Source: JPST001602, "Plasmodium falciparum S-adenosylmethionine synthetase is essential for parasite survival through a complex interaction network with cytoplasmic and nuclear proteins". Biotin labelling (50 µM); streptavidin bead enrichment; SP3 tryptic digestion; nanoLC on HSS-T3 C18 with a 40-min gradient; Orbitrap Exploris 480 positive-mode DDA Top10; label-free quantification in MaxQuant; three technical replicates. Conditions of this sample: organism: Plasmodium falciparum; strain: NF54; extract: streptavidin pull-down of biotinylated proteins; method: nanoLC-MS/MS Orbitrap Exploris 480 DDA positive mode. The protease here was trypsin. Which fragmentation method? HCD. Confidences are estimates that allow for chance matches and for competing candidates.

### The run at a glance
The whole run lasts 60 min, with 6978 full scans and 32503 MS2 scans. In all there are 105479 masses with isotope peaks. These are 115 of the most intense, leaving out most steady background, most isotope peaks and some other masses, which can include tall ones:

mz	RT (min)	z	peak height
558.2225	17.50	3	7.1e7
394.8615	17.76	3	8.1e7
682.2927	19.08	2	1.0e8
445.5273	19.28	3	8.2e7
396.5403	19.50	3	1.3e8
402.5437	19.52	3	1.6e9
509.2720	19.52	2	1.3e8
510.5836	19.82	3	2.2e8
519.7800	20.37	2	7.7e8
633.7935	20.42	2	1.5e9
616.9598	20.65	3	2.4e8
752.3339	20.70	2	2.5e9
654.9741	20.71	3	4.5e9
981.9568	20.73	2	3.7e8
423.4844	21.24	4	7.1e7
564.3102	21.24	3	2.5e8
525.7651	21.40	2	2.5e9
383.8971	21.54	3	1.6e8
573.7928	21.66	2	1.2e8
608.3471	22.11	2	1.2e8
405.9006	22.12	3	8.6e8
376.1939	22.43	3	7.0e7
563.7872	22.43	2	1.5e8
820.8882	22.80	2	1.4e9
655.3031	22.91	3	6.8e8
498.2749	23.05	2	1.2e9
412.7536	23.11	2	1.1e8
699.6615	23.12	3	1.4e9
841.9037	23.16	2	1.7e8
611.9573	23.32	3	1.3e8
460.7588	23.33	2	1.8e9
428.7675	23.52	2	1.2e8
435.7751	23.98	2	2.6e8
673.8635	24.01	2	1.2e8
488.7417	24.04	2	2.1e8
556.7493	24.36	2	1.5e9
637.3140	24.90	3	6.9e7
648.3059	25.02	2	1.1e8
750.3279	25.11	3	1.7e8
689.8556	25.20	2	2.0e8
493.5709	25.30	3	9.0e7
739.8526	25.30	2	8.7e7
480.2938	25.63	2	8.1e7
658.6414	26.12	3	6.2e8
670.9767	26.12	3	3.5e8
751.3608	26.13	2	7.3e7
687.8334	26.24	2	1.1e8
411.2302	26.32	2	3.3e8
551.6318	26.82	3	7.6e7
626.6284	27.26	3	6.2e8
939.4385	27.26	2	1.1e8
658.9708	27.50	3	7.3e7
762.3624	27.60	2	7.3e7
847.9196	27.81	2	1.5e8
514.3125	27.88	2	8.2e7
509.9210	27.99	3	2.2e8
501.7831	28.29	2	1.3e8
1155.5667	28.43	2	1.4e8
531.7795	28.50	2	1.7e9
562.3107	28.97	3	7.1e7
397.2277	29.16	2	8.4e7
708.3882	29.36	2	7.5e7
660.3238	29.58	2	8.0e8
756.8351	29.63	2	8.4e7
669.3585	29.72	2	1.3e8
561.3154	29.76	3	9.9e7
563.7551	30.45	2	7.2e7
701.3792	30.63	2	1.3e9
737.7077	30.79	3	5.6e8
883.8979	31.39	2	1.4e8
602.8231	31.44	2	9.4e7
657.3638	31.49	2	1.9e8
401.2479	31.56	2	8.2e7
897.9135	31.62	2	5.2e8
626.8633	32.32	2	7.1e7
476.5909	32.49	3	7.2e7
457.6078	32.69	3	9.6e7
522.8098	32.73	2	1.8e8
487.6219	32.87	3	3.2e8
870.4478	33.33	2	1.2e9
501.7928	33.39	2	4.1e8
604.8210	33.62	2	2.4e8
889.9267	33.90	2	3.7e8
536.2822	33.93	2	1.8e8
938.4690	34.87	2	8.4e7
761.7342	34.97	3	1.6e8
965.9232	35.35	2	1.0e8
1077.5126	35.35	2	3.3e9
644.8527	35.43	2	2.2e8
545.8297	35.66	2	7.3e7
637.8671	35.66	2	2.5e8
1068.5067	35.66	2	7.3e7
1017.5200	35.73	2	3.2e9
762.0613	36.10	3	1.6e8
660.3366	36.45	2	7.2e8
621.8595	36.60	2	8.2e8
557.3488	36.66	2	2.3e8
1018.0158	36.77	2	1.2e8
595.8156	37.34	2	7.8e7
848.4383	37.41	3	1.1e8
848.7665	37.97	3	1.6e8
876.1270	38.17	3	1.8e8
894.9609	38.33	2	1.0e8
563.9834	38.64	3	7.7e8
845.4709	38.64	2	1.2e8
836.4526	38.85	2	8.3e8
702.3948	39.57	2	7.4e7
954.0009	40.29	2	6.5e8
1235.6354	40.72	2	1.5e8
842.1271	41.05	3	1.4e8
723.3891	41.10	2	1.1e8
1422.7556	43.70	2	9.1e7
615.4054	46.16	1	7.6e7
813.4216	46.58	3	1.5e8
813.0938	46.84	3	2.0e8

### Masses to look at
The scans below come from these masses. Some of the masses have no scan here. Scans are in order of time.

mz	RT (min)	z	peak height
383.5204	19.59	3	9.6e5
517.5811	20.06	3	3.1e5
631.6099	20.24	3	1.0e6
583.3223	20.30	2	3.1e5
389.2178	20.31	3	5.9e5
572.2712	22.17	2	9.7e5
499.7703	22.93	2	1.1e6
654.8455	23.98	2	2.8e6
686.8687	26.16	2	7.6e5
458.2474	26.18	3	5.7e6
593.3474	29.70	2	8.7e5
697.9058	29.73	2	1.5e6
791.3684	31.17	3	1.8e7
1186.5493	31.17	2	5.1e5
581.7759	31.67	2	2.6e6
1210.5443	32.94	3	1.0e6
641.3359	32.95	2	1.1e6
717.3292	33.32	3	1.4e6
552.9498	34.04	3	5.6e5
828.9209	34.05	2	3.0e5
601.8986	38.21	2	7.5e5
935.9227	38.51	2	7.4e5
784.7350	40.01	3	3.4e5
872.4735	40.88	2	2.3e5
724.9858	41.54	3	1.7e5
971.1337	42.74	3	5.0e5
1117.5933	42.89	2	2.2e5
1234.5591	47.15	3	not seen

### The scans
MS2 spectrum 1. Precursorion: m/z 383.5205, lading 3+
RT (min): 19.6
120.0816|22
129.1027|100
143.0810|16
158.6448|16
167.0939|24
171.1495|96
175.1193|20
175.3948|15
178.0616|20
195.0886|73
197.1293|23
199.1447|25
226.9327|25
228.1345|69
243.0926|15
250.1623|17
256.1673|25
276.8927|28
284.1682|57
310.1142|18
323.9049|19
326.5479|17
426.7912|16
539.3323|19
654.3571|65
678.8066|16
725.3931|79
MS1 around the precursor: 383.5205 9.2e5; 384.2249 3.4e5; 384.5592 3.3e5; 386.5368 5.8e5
Possible identities: unidentified

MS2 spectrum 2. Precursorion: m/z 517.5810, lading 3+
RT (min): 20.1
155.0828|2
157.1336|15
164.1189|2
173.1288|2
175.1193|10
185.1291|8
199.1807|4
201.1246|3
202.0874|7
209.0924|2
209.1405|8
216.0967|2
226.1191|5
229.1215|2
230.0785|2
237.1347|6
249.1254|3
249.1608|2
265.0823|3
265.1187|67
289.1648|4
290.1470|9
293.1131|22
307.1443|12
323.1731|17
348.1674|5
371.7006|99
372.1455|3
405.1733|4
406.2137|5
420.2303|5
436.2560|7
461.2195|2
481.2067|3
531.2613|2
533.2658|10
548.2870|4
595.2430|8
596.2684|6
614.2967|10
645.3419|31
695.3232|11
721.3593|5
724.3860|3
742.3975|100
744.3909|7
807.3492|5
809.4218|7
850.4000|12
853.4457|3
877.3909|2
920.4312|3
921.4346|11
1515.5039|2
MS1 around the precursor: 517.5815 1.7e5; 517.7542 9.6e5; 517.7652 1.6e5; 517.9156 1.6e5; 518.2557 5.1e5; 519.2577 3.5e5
Possible identities: {"HVEDNFYIKDDR": 0.90}
Assigned peaks: 175.1193 = y(1), 290.1470 = y(2), 405.1733 = y(3), 533.2658 = y(4), 809.4218 = y(6), 237.1347 = b(2), 481.2067 = b(4), 595.2430 = b(5), 348.1674 = b(3)-18, 209.1405 = a(2)
Probably mixed in: YEPPQIC[Carbamidomethyl]K (2+, m/z 517.75): 293.1131 = b(2), 307.1443 = y(2), 420.2303 = y(3), 548.2870 = y(4), 645.3419 = y(5), 742.3975 = y(6)

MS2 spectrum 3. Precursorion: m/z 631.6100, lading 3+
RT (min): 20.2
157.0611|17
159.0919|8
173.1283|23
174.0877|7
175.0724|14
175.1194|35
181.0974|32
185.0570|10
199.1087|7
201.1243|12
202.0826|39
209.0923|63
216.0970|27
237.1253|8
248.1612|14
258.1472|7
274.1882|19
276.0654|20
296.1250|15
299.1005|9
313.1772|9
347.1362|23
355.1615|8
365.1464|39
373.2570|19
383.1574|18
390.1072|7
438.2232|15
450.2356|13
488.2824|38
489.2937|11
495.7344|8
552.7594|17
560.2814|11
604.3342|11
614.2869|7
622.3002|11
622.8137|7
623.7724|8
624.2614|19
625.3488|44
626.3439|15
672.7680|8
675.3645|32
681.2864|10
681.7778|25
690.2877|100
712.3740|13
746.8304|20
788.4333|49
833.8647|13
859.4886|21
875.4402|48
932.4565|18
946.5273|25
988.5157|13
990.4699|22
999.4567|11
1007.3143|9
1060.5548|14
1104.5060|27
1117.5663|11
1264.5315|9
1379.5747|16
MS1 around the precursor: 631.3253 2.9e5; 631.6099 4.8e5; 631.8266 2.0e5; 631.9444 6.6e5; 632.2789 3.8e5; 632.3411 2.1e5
Possible identities: {"EPSSIDC[Carbamidomethyl]NDSYHDVVR": 0.99}
Assigned peaks: 175.1194 = y(1), 274.1882 = y(2), 373.2570 = y(3), 488.2824 = y(4), 625.3488 = y(5), 313.1772 = y(5)^2, 875.4402 = y(7), 438.2232 = y(7)^2, 990.4699 = y(8), 495.7344 = y(8)^2, 1104.5060 = y(9), 552.7594 = y(9)^2, 1264.5315 = y(10), 1379.5747 = y(11), 690.2877 = y(11)^2, 746.8304 = y(12)^2, 833.8647 = y(14)^2, 623.7724 = y(10)-18^2, 624.2614 = y(10)-17^2, 681.2864 = y(11)-18^2, 681.7778 = y(11)-17^2, 209.0923 = b(2)-18, 296.1250 = b(3)-18, 383.1574 = b(4)-18, 199.1087 = a(2), 157.0611 = SS-18 internal, 173.1283 = SI-28 internal, 175.0724 = SS internal, 201.1243 = SI internal, 276.0654 = DC[Carbamidomethyl] internal, 390.1072 = DC[Carbamidomethyl]N internal

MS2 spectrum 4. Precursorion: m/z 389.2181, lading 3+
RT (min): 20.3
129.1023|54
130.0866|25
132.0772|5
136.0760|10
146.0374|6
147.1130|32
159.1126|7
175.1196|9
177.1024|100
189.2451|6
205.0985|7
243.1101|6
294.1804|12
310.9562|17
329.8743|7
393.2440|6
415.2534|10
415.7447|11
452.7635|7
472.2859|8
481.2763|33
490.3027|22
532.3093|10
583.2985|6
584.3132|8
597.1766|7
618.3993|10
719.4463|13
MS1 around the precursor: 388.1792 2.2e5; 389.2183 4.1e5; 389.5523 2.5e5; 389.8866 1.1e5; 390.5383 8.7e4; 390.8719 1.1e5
Possible identities: {"GFGGQTKPVFK": 0.99}
Assigned peaks: 147.1130 = y(1), 294.1804 = y(2), 393.2440 = y(3), 490.3027 = y(4), 618.3993 = y(5), 719.4463 = y(6), 452.7635 = y(8)^2, 481.2763 = y(9)^2, 205.0985 = b(2), 129.1023 = y(1)-18, 130.0866 = y(1)-17, 415.2534 = y(7)-18^2, 415.7447 = y(7)-17^2, 177.1024 = a(2), 243.1101 = GGQ internal

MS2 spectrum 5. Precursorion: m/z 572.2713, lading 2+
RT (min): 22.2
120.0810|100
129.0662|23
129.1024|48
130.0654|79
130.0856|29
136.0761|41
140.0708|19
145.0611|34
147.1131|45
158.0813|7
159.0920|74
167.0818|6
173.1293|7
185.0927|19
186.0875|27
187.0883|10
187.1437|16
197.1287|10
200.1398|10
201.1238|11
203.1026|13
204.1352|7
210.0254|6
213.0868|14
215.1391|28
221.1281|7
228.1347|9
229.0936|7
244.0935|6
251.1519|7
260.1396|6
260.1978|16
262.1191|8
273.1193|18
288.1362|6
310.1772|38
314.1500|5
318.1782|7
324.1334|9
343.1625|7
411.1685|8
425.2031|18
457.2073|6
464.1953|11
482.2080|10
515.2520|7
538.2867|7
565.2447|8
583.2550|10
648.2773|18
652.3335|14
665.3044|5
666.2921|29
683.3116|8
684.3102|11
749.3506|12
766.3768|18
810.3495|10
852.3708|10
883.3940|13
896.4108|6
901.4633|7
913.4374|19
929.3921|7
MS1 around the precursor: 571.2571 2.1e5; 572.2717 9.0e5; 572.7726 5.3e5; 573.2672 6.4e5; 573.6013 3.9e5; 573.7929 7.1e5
Possible identities: {"ETFNNLDYK": 0.99}
Assigned peaks: 147.1131 = y(1), 310.1772 = y(2), 425.2031 = y(3), 538.2867 = y(4), 652.3335 = y(5), 766.3768 = y(6), 913.4374 = y(7), 129.1024 = y(1)-18, 130.0856 = y(1)-17, 749.3506 = y(6)-17, 896.4108 = y(7)-17, 213.0868 = b(2)-18, 203.1026 = a(2), 343.1625 = NLD internal, 457.2073 = NNLD internal, 120.0810 = imm(F), 136.0761 = imm(Y)

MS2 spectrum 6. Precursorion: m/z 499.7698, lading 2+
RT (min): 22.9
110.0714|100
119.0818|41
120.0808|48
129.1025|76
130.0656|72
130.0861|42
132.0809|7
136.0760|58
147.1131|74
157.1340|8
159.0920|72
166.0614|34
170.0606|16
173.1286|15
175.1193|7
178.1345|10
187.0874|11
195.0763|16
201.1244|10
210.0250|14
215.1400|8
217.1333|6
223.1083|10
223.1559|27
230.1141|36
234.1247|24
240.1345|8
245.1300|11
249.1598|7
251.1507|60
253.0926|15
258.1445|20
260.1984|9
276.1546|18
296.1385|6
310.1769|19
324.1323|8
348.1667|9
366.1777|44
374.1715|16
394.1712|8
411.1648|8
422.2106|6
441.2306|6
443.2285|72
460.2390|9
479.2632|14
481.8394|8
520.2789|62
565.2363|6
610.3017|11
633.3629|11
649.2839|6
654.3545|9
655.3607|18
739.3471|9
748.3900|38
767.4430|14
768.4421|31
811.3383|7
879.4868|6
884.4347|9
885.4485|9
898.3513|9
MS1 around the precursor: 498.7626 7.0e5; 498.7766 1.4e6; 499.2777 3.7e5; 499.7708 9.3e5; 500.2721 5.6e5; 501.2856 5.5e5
Possible identities: {"LHDIPFEK": 0.99}
Assigned peaks: 147.1131 = y(1), 276.1546 = y(2), 520.2789 = y(4), 633.3629 = y(5), 748.3900 = y(6), 885.4485 = y(7), 443.2285 = y(7)^2, 251.1507 = b(2), 366.1777 = b(3), 479.2632 = b(4), 240.1345 = b(4)^2, 129.1025 = y(1)-18, 130.0861 = y(1)-17, 258.1445 = y(2)-18, 348.1667 = b(3)-18, 223.1559 = a(2), 217.1333 = PF-28 internal, 245.1300 = PF internal, 253.0926 = HD internal, 374.1715 = PFE internal, 110.0714 = imm(H), 120.0808 = imm(F)

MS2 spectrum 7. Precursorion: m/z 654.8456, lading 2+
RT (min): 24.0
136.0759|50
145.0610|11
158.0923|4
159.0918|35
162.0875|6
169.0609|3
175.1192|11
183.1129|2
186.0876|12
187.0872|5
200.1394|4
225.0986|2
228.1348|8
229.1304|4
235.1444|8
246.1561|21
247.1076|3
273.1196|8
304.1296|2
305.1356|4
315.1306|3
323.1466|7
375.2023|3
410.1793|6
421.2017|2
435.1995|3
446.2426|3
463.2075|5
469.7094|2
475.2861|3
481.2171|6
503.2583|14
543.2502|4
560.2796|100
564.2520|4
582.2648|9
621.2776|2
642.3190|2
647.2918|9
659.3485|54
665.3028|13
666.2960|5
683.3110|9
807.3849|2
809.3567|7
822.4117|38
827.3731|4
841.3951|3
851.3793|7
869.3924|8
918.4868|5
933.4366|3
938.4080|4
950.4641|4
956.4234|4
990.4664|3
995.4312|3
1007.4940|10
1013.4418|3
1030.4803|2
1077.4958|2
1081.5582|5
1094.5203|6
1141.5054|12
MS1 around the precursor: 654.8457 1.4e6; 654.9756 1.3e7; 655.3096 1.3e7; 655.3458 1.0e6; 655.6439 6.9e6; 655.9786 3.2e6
Possible identities: {"INYSENINITK": 0.90}
Assigned peaks: 475.2861 = y(4), 918.4868 = y(8), 1081.5582 = y(9), 228.1348 = b(2), 200.1394 = a(2), 136.0759 = imm(Y)
Probably mixed in: NAHSATTWSGQYVGGAEAR (3+, m/z 654.98): 175.1192 = y(1), 186.0876 = b(2), 246.1561 = y(2), 323.1466 = b(3), 410.1793 = b(4), 481.2171 = b(5), 503.2583 = y(5), 560.2796 = y(6), 582.2648 = b(6), 659.3485 = y(7), 683.3110 = b(7), 822.4117 = y(8), 869.3924 = b(8), 950.4641 = y(9), 956.4234 = b(9), 1007.4940 = y(10), 1013.4418 = b(10), 1094.5203 = y(11), 1141.5054 = b(11)

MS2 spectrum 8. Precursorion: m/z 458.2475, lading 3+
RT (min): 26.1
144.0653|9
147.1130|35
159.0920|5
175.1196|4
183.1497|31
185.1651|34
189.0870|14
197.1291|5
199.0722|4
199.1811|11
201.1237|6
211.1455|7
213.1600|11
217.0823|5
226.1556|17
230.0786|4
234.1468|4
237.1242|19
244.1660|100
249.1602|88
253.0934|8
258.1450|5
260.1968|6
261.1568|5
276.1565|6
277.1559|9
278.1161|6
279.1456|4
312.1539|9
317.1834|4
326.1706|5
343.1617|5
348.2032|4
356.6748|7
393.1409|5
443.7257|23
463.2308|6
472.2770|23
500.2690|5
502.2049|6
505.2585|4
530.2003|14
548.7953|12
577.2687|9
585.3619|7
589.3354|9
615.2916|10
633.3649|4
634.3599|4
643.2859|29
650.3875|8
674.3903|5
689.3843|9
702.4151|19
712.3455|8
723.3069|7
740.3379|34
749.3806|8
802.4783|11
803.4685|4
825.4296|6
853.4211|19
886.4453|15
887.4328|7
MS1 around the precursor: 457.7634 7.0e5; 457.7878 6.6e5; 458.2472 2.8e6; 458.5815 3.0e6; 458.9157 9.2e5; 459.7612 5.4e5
Possible identities: {"YLPIHDNYIPK": 0.99}
Assigned peaks: 147.1130 = y(1), 244.1660 = y(2), 634.3599 = y(5), 749.3806 = y(6), 886.4453 = y(7), 443.7257 = y(7)^2, 500.2690 = y(8)^2, 548.7953 = y(9)^2, 277.1559 = b(2), 853.4211 = b(7), 226.1556 = y(2)-18, 249.1602 = a(2), 825.4296 = a(7), 348.2032 = PIH internal, 393.1409 = DNY internal, 463.2308 = PIHD internal, 530.2003 = HDNY internal, 740.3379 = PIHDNY internal

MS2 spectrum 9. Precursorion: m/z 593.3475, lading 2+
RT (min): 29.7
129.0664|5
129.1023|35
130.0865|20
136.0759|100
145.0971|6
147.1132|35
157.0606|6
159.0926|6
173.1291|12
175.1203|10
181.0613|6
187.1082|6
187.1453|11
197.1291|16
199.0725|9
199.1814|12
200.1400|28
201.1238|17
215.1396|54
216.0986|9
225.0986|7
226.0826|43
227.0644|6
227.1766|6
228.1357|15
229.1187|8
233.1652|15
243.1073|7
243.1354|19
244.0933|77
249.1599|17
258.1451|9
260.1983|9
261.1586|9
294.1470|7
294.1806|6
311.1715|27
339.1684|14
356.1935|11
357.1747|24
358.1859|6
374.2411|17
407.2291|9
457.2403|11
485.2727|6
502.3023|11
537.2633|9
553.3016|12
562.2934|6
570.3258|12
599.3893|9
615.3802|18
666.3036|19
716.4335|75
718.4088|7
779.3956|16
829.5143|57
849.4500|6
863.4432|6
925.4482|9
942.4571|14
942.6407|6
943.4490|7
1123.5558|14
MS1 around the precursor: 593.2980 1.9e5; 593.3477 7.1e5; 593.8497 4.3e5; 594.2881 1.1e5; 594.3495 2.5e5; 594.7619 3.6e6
Possible identities: {"ENIITLQNIK": 0.99}
Assigned peaks: 147.1132 = y(1), 260.1983 = y(2), 374.2411 = y(3), 502.3023 = y(4), 615.3802 = y(5), 716.4335 = y(6), 829.5143 = y(7), 244.0933 = b(2), 357.1747 = b(3), 129.1023 = y(1)-18, 130.0865 = y(1)-17, 485.2727 = y(4)-17, 226.0826 = b(2)-18, 227.0644 = b(2)-17, 339.1684 = b(3)-18, 553.3016 = b(5)-18, 216.0986 = a(2), 356.1935 = LQN internal, 457.2403 = TLQN internal

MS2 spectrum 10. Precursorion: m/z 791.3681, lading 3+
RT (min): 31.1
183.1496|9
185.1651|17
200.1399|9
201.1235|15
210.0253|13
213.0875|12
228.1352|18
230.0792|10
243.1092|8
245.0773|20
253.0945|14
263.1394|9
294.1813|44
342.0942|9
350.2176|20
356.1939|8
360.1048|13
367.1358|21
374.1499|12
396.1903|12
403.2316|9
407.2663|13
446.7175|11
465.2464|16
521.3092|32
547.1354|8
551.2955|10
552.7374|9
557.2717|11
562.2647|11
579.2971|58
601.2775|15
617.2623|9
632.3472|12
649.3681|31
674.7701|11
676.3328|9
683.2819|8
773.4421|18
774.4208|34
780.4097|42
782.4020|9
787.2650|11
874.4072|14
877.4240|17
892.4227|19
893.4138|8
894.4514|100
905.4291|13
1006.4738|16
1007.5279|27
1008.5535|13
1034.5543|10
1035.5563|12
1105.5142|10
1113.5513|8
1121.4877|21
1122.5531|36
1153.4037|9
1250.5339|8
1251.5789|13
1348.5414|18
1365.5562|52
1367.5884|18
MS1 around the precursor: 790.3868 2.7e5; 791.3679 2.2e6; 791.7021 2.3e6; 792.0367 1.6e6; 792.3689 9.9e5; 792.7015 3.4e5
Possible identities: {"IVHDNPDTNDEDINMQNLFK": 0.99}
Assigned peaks: 294.1813 = y(2), 407.2663 = y(3), 521.3092 = y(4), 649.3681 = y(5), 780.4097 = y(6), 894.4514 = y(7), 1007.5279 = y(8), 1122.5531 = y(9), 350.2176 = b(3), 465.2464 = b(4), 579.2971 = b(5), 676.3328 = b(6), 396.1903 = b(7)^2, 892.4227 = b(8), 446.7175 = b(8)^2, 1006.4738 = b(9), 1121.4877 = b(10), 1250.5339 = b(11), 1365.5562 = b(12), 683.2819 = b(12)^2, 632.3472 = y(5)-17, 877.4240 = y(7)-17, 562.2647 = b(5)-17, 874.4072 = b(8)-18, 552.7374 = b(10)-17^2, 617.2623 = b(11)-17^2, 1348.5414 = b(12)-17, 674.7701 = b(12)-17^2, 185.1651 = a(2), 551.2955 = a(5), 200.1399 = IN-28 internal, 213.0875 = PD internal, 228.1352 = IN internal, 230.0792 = DN internal, 243.1092 = QN internal, 245.0773 = DE internal, 253.0945 = HD internal, 342.0942 = DED-18 internal, 356.1939 = QNL internal, 360.1048 = DED internal, 367.1358 = HDN internal, 374.1499 = NMQ internal

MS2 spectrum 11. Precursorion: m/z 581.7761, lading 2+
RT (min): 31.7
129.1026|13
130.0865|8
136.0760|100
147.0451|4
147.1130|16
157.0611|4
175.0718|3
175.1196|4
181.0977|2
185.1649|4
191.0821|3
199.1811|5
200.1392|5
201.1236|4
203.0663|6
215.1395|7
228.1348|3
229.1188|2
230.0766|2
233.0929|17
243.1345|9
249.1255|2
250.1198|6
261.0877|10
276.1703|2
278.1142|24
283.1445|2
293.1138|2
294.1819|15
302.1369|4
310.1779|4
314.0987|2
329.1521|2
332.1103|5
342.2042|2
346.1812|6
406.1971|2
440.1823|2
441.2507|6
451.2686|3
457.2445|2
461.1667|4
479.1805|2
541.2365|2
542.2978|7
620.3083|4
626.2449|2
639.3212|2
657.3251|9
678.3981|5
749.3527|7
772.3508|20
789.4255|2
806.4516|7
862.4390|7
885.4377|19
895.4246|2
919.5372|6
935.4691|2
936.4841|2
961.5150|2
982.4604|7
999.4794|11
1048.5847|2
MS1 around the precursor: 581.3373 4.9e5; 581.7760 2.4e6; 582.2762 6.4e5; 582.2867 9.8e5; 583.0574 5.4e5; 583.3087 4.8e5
Possible identities: {"YNIDDTFFK": 0.99}
Assigned peaks: 147.1130 = y(1), 294.1819 = y(2), 441.2507 = y(3), 542.2978 = y(4), 657.3251 = y(5), 772.3508 = y(6), 885.4377 = y(7), 999.4794 = y(8), 278.1142 = b(2), 129.1026 = y(1)-18, 130.0865 = y(1)-17, 276.1703 = y(2)-18, 639.3212 = y(5)-18, 982.4604 = y(8)-17, 261.0877 = b(2)-17, 250.1198 = a(2), 200.1392 = NI-28 internal, 201.1236 = ID-28 internal, 228.1348 = NI internal, 229.1188 = ID internal, 249.1255 = TF internal, 314.0987 = DDT-18 internal, 332.1103 = DDT internal, 479.1805 = DDTF internal, 136.0760 = imm(Y)

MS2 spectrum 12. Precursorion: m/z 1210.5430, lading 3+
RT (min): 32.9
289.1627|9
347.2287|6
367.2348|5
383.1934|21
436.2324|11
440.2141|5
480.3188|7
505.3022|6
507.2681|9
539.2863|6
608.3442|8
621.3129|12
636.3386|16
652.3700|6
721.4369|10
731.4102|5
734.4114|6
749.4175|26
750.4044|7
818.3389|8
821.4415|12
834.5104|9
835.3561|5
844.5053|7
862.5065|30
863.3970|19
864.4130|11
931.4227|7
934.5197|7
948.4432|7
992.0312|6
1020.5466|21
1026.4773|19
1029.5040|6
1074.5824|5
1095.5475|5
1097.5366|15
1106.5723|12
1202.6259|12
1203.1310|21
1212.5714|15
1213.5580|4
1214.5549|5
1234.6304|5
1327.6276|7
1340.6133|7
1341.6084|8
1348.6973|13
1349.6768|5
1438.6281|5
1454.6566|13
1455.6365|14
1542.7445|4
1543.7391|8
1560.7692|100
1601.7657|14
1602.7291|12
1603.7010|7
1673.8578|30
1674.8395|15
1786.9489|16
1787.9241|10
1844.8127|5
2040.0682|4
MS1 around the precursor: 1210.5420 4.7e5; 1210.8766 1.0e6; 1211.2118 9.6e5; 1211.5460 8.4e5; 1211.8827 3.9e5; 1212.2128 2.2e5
Possible identities: {"YSLDQNNIYQQANSFNQFNENAYNQNAFNR": 0.90}
Assigned peaks: 289.1627 = y(2), 436.2324 = y(3), 507.2681 = y(4), 621.3129 = y(5), 1026.4773 = y(8), 1340.6133 = y(11), 1454.6566 = y(12), 1341.6084 = y(22)^2, 835.3561 = b(7), 948.4432 = b(8), 818.3389 = b(7)-17, 931.4227 = b(8)-17

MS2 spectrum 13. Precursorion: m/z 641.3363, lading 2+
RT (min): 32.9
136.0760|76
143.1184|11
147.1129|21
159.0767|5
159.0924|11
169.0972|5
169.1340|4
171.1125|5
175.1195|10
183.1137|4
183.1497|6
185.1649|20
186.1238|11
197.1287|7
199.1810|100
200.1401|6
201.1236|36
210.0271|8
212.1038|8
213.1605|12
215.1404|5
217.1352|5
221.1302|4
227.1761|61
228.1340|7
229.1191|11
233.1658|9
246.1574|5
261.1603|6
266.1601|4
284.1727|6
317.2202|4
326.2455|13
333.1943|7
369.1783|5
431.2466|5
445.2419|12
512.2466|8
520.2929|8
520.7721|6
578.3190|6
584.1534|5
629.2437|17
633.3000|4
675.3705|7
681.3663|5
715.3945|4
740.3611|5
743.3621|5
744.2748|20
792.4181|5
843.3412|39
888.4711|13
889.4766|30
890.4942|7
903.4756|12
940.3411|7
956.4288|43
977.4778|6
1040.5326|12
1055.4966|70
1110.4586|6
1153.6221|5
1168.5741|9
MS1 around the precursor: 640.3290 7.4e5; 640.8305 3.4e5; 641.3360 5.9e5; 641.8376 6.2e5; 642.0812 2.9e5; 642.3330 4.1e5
Possible identities: {"ILVC[Carbamidomethyl]DSKSFGR": 0.99}
Assigned peaks: 175.1195 = y(1), 681.3663 = y(6), 956.4288 = y(8), 1055.4966 = y(9), 1168.5741 = y(10), 227.1761 = b(2), 326.2455 = b(3), 199.1810 = a(2)

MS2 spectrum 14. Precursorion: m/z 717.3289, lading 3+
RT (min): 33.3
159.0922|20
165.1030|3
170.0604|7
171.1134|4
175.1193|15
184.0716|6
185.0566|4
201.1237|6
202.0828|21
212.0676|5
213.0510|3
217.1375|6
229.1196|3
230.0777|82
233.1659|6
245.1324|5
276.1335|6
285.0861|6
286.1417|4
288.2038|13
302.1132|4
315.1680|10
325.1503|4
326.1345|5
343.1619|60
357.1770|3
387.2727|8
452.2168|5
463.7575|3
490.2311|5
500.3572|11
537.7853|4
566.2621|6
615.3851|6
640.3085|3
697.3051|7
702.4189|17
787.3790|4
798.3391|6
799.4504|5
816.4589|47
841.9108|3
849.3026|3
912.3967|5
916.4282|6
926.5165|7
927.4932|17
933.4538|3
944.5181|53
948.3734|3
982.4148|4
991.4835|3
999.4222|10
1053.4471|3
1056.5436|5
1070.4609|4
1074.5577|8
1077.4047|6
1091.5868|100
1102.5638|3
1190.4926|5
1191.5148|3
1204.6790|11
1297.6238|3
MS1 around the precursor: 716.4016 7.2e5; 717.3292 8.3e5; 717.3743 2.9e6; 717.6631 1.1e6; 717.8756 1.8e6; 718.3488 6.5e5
Possible identities: {"WDLNKFEFASNTMNSSMK": 0.90}
Assigned peaks: 452.2168 = y(4), 566.2621 = y(5), 697.3051 = y(6), 798.3391 = y(7), 912.3967 = y(8), 999.4222 = y(9), 1070.4609 = y(10), 302.1132 = b(2), 933.4538 = b(7), 982.4148 = y(9)-17, 1053.4471 = y(10)-17, 640.3085 = b(5)-17, 787.3790 = b(6)-17, 916.4282 = b(7)-17, 159.0922 = imm(W)
Probably mixed in: NDIFQNSDLVLR (2+, m/z 717.37): 175.1193 = y(1), 230.0777 = b(2), 288.2038 = y(2), 343.1619 = b(3), 387.2727 = y(3), 490.2311 = b(4), 500.3572 = y(4), 615.3851 = y(5), 702.4189 = y(6), 816.4589 = y(7), 944.5181 = y(8), 1091.5868 = y(9)

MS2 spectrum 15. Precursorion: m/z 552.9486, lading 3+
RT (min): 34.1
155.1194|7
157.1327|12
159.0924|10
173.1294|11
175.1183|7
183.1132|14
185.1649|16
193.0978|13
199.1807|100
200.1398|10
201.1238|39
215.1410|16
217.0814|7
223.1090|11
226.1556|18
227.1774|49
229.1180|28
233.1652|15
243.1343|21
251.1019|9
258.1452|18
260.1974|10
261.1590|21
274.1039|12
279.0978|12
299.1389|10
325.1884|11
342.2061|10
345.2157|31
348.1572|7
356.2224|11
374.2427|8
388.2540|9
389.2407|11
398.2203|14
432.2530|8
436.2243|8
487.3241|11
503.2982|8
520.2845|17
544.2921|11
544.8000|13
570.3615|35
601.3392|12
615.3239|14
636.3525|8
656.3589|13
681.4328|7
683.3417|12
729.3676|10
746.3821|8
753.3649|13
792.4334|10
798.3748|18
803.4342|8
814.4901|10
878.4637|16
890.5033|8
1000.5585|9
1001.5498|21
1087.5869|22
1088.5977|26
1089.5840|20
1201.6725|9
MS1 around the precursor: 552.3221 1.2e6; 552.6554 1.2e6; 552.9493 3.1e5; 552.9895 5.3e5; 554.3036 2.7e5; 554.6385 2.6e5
Possible identities: {"KLNFENLDYMLEK": 0.90}
Assigned peaks: 389.2407 = y(3), 520.2845 = y(4), 683.3417 = y(5), 798.3748 = y(6), 356.2224 = b(3), 503.2982 = b(4), 746.3821 = b(6), 258.1452 = y(2)-18, 615.3239 = b(5)-17, 729.3676 = b(6)-17
Probably mixed in: LLEVLSGEMLPKPTK (3+, m/z 552.32): 227.1774 = b(2), 345.2157 = y(3), 570.3615 = y(5), 814.4901 = y(7), 1087.5869 = y(10)

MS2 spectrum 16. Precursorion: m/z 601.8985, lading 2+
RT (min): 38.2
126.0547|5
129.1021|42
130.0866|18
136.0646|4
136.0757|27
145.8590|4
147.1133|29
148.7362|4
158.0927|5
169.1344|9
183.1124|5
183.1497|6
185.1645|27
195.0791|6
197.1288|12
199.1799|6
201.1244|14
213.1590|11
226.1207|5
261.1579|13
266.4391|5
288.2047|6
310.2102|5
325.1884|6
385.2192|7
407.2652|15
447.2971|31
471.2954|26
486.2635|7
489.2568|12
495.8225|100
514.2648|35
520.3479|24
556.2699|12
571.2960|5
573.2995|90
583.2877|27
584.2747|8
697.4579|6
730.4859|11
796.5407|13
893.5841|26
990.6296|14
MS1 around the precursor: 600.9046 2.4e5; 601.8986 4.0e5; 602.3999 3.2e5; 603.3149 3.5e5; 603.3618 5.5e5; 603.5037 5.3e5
Possible identities: {"VLPPVILPLNK": 0.99}
Assigned peaks: 147.1133 = y(1), 261.1579 = y(2), 471.2954 = y(4), 697.4579 = y(6), 796.5407 = y(7), 893.5841 = y(8), 447.2971 = y(8)^2, 990.6296 = y(9), 495.8225 = y(9)^2, 213.1590 = b(2), 310.2102 = b(3), 407.2652 = b(4), 129.1021 = y(1)-18, 130.0866 = y(1)-17, 185.1645 = a(2), 169.1344 = PV-28 internal, 197.1288 = PV internal, 325.1884 = PLN internal, 520.3479 = PPVIL internal

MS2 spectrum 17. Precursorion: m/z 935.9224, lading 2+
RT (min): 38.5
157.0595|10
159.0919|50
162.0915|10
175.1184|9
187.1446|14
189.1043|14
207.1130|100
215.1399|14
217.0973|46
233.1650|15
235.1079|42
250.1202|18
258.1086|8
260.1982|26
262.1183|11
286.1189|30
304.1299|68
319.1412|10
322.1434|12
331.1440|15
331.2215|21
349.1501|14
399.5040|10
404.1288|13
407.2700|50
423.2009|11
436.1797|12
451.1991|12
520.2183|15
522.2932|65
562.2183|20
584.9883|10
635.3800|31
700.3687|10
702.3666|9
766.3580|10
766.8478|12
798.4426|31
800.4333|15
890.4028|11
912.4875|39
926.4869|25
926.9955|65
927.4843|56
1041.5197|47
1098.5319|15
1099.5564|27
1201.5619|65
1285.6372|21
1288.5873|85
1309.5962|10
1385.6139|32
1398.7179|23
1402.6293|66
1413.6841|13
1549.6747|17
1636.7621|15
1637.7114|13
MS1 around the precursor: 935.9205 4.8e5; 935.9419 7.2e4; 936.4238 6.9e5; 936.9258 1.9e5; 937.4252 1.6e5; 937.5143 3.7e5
Possible identities: {"FSSFNSC[Carbamidomethyl]ENYLDFLK": 0.99}
Assigned peaks: 260.1982 = y(2), 407.2700 = y(3), 522.2932 = y(4), 635.3800 = y(5), 798.4426 = y(6), 912.4875 = y(7), 1041.5197 = y(8), 1201.5619 = y(9), 1288.5873 = y(10), 1402.6293 = y(11), 1549.6747 = y(12), 1636.7621 = y(13), 235.1079 = b(2), 322.1434 = b(3), 1385.6139 = y(11)-17, 766.3580 = y(12)-18^2, 766.8478 = y(12)-17^2, 217.0973 = b(2)-18, 304.1299 = b(3)-18, 451.1991 = b(4)-18, 207.1130 = a(2), 262.1183 = FN internal, 331.1440 = SFN-18 internal, 349.1501 = SFN internal

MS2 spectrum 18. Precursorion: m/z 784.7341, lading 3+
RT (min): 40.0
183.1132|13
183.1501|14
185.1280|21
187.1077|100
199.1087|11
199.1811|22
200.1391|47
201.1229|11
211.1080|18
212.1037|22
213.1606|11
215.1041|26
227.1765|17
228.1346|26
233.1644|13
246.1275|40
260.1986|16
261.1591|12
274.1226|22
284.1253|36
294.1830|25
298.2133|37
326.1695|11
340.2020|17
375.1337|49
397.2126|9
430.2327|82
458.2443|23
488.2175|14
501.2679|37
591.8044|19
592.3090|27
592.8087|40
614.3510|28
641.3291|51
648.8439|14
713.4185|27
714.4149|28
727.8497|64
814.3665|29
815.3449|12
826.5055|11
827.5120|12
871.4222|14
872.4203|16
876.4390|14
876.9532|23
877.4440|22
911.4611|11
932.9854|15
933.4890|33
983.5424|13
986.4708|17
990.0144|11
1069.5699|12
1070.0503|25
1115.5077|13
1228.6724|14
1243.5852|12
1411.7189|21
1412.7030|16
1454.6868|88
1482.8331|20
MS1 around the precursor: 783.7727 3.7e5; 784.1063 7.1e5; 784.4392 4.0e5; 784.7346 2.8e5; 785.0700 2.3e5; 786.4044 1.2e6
Possible identities: {"DVC[Carbamidomethyl]LLALLPNKEDTEPSYFK": 0.99}
Assigned peaks: 294.1830 = y(2), 641.3291 = y(5), 871.4222 = y(7), 1115.5077 = y(9), 1243.5852 = y(10), 1454.6868 = y(12), 727.8497 = y(12)^2, 876.4390 = y(15)^2, 932.9854 = y(16)^2, 215.1041 = b(2), 375.1337 = b(3), 488.2175 = b(4), 187.1077 = a(2), 298.2133 = LLA internal, 458.2443 = C[Carbamidomethyl]LLA internal, 933.4890 = y(16)^2 iso1

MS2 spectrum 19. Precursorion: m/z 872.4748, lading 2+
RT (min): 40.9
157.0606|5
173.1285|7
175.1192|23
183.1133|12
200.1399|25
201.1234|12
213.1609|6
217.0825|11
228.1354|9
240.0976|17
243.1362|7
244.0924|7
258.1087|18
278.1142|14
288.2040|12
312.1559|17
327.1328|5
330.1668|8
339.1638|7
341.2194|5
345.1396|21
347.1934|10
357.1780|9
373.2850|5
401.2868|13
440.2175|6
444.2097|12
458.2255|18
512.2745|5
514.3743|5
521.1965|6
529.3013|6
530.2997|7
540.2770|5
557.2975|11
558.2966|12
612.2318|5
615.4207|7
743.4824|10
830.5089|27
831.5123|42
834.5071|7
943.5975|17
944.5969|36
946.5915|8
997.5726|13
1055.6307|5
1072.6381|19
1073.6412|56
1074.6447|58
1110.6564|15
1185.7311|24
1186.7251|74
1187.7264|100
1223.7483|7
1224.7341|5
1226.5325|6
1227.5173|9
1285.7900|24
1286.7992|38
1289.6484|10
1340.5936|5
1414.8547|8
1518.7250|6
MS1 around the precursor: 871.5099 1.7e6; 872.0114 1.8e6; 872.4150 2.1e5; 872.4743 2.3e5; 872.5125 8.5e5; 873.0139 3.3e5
Possible identities: {"YNNEIIYSNLFIIK": 0.90}
Assigned peaks: 373.2850 = y(3), 834.5071 = y(7), 997.5726 = y(8), 1110.6564 = y(9), 1223.7483 = y(10), 278.1142 = b(2), 521.1965 = b(4)
Probably mixed in: LSEQVLELSQTILIR (2+, m/z 871.51): 175.1192 = y(1), 201.1234 = b(2), 288.2040 = y(2), 330.1668 = b(3), 401.2868 = y(3), 458.2255 = b(4), 514.3743 = y(4), 557.2975 = b(5), 615.4207 = y(5), 743.4824 = y(6), 830.5089 = y(7), 943.5975 = y(8), 1072.6381 = y(9)

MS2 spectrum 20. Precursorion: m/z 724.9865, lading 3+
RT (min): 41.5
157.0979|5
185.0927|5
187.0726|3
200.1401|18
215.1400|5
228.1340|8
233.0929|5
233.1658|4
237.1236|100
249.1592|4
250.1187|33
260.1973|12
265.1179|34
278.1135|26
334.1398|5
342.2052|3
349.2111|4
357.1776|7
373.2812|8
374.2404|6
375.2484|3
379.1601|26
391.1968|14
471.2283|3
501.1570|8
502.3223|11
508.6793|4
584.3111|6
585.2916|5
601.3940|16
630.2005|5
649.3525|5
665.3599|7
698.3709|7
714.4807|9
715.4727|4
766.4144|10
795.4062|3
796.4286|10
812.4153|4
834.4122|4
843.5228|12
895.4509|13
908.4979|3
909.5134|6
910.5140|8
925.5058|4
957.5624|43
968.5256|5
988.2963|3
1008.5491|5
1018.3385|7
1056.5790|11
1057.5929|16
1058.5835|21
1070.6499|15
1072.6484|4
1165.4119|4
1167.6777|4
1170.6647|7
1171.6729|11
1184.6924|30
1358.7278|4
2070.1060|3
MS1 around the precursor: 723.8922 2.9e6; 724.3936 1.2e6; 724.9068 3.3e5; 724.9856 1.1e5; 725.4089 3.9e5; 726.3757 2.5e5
Possible identities: {"SPYEEWSDFLETYQNLK, carrying an aluminium ion in place of three protons (+23.958 Da) at an undetermined site": 0.40}
Assigned peaks: 260.1973 = y(2), 374.2404 = y(3), 665.3599 = y(5), 766.4144 = y(6), 895.4509 = y(7), 1008.5491 = y(8), 185.0927 = b(2), 501.1570 = b(4), 630.2005 = b(5), 1018.3385 = b(8), 1165.4119 = b(9), 157.0979 = a(2)

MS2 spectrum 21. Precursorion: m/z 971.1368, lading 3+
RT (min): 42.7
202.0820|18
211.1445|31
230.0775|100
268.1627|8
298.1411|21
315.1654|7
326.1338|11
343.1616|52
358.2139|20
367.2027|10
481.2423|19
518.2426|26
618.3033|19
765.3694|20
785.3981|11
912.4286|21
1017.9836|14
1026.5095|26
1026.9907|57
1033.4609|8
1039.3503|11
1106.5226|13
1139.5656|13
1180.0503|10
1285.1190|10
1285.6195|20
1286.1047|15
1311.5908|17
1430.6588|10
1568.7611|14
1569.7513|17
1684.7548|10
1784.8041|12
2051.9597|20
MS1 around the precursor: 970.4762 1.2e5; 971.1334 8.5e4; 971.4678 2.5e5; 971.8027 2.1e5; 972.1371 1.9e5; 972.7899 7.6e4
Possible identities: {"NDIPIFC[Carbamidomethyl]PGLTDGSLGDNLFFHNYGK": 0.99}
Assigned peaks: 367.2027 = y(3), 481.2423 = y(4), 618.3033 = y(5), 765.3694 = y(6), 912.4286 = y(7), 1139.5656 = y(9), 1311.5908 = y(11), 1568.7611 = y(14), 1784.8041 = y(16), 2051.9597 = y(19), 1026.5095 = y(19)^2, 1106.5226 = y(20)^2, 1180.0503 = y(21)^2, 1285.1190 = y(23)^2, 230.0775 = b(2), 343.1616 = b(3), 1017.9836 = y(19)-17^2, 326.1338 = b(3)-17, 202.0820 = a(2), 315.1654 = a(3), 211.1445 = IP internal, 358.2139 = PIF internal, 518.2426 = PIFC[Carbamidomethyl] internal, 1285.6195 = y(23)^2 iso1, 1569.7513 = y(14) iso1

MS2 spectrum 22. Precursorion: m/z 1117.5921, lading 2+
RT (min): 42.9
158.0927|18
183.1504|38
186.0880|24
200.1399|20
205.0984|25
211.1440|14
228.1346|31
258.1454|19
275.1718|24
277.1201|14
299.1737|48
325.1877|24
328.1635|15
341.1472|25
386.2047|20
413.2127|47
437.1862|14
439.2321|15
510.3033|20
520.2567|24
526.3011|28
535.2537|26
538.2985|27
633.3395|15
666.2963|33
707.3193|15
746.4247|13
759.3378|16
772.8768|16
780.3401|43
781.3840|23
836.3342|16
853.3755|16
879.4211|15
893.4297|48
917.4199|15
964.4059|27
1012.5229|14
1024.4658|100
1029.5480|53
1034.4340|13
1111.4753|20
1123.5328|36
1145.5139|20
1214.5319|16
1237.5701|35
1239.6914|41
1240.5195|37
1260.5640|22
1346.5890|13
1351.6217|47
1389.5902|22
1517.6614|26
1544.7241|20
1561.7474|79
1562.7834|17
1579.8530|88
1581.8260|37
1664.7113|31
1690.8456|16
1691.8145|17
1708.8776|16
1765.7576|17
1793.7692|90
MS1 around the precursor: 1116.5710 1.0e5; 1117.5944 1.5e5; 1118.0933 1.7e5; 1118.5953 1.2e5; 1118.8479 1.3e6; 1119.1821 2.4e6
Possible identities: {"NALNIEPNEPLPWLINMQK": 0.99}
Assigned peaks: 275.1718 = y(2), 520.2567 = y(4), 633.3395 = y(5), 746.4247 = y(6), 1029.5480 = y(8), 1239.6914 = y(10), 1579.8530 = y(13), 1708.8776 = y(14), 186.0880 = b(2), 299.1737 = b(3), 413.2127 = b(4), 526.3011 = b(5), 258.1454 = y(2)-17, 1012.5229 = y(8)-17, 1690.8456 = y(14)-18, 158.0927 = a(2), 341.1472 = EPN internal

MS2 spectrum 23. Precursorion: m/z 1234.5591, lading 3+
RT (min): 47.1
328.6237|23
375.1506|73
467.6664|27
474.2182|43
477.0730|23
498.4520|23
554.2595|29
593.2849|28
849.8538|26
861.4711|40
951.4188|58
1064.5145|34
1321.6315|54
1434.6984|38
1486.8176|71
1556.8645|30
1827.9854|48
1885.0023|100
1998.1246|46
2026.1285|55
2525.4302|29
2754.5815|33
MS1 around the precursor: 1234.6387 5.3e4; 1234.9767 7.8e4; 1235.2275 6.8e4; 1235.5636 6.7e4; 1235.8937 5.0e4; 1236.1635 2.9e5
Possible identities: unassigned

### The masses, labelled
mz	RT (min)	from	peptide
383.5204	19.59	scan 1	unlabelled
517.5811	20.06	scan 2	HVEDNFYIKDDR
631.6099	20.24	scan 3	EPSSIDC[Carbamidomethyl]NDSYHDVVR
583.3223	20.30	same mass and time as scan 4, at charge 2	GFGGQTKPVFK
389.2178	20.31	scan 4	GFGGQTKPVFK
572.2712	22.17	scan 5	ETFNNLDYK
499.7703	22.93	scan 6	LHDIPFEK
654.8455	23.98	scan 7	INYSENINITK
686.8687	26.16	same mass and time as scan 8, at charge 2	YLPIHDNYIPK
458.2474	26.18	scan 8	YLPIHDNYIPK
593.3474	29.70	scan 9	ENIITLQNIK
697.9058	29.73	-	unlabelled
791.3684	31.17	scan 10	IVHDNPDTNDEDINMQNLFK
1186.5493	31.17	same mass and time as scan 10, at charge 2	IVHDNPDTNDEDINMQNLFK
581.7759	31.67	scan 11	YNIDDTFFK
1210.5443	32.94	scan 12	YSLDQNNIYQQANSFNQFNENAYNQNAFNR
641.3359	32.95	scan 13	ILVC[Carbamidomethyl]DSKSFGR
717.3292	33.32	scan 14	WDLNKFEFASNTMNSSMK
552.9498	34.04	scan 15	KLNFENLDYMLEK
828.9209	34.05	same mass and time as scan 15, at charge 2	KLNFENLDYMLEK
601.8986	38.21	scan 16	VLPPVILPLNK
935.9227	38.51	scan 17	FSSFNSC[Carbamidomethyl]ENYLDFLK
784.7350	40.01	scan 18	DVC[Carbamidomethyl]LLALLPNKEDTEPSYFK
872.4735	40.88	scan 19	YNNEIIYSNLFIIK
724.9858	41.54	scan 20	SPYEEWSDFLETYQNLK with an aluminium ion in place of three protons (+23.958 Da); the site is not settled (only a guess)
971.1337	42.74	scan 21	NDIPIFC[Carbamidomethyl]PGLTDGSLGDNLFFHNYGK
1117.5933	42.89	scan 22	NALNIEPNEPLPWLINMQK
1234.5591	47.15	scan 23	unlabelled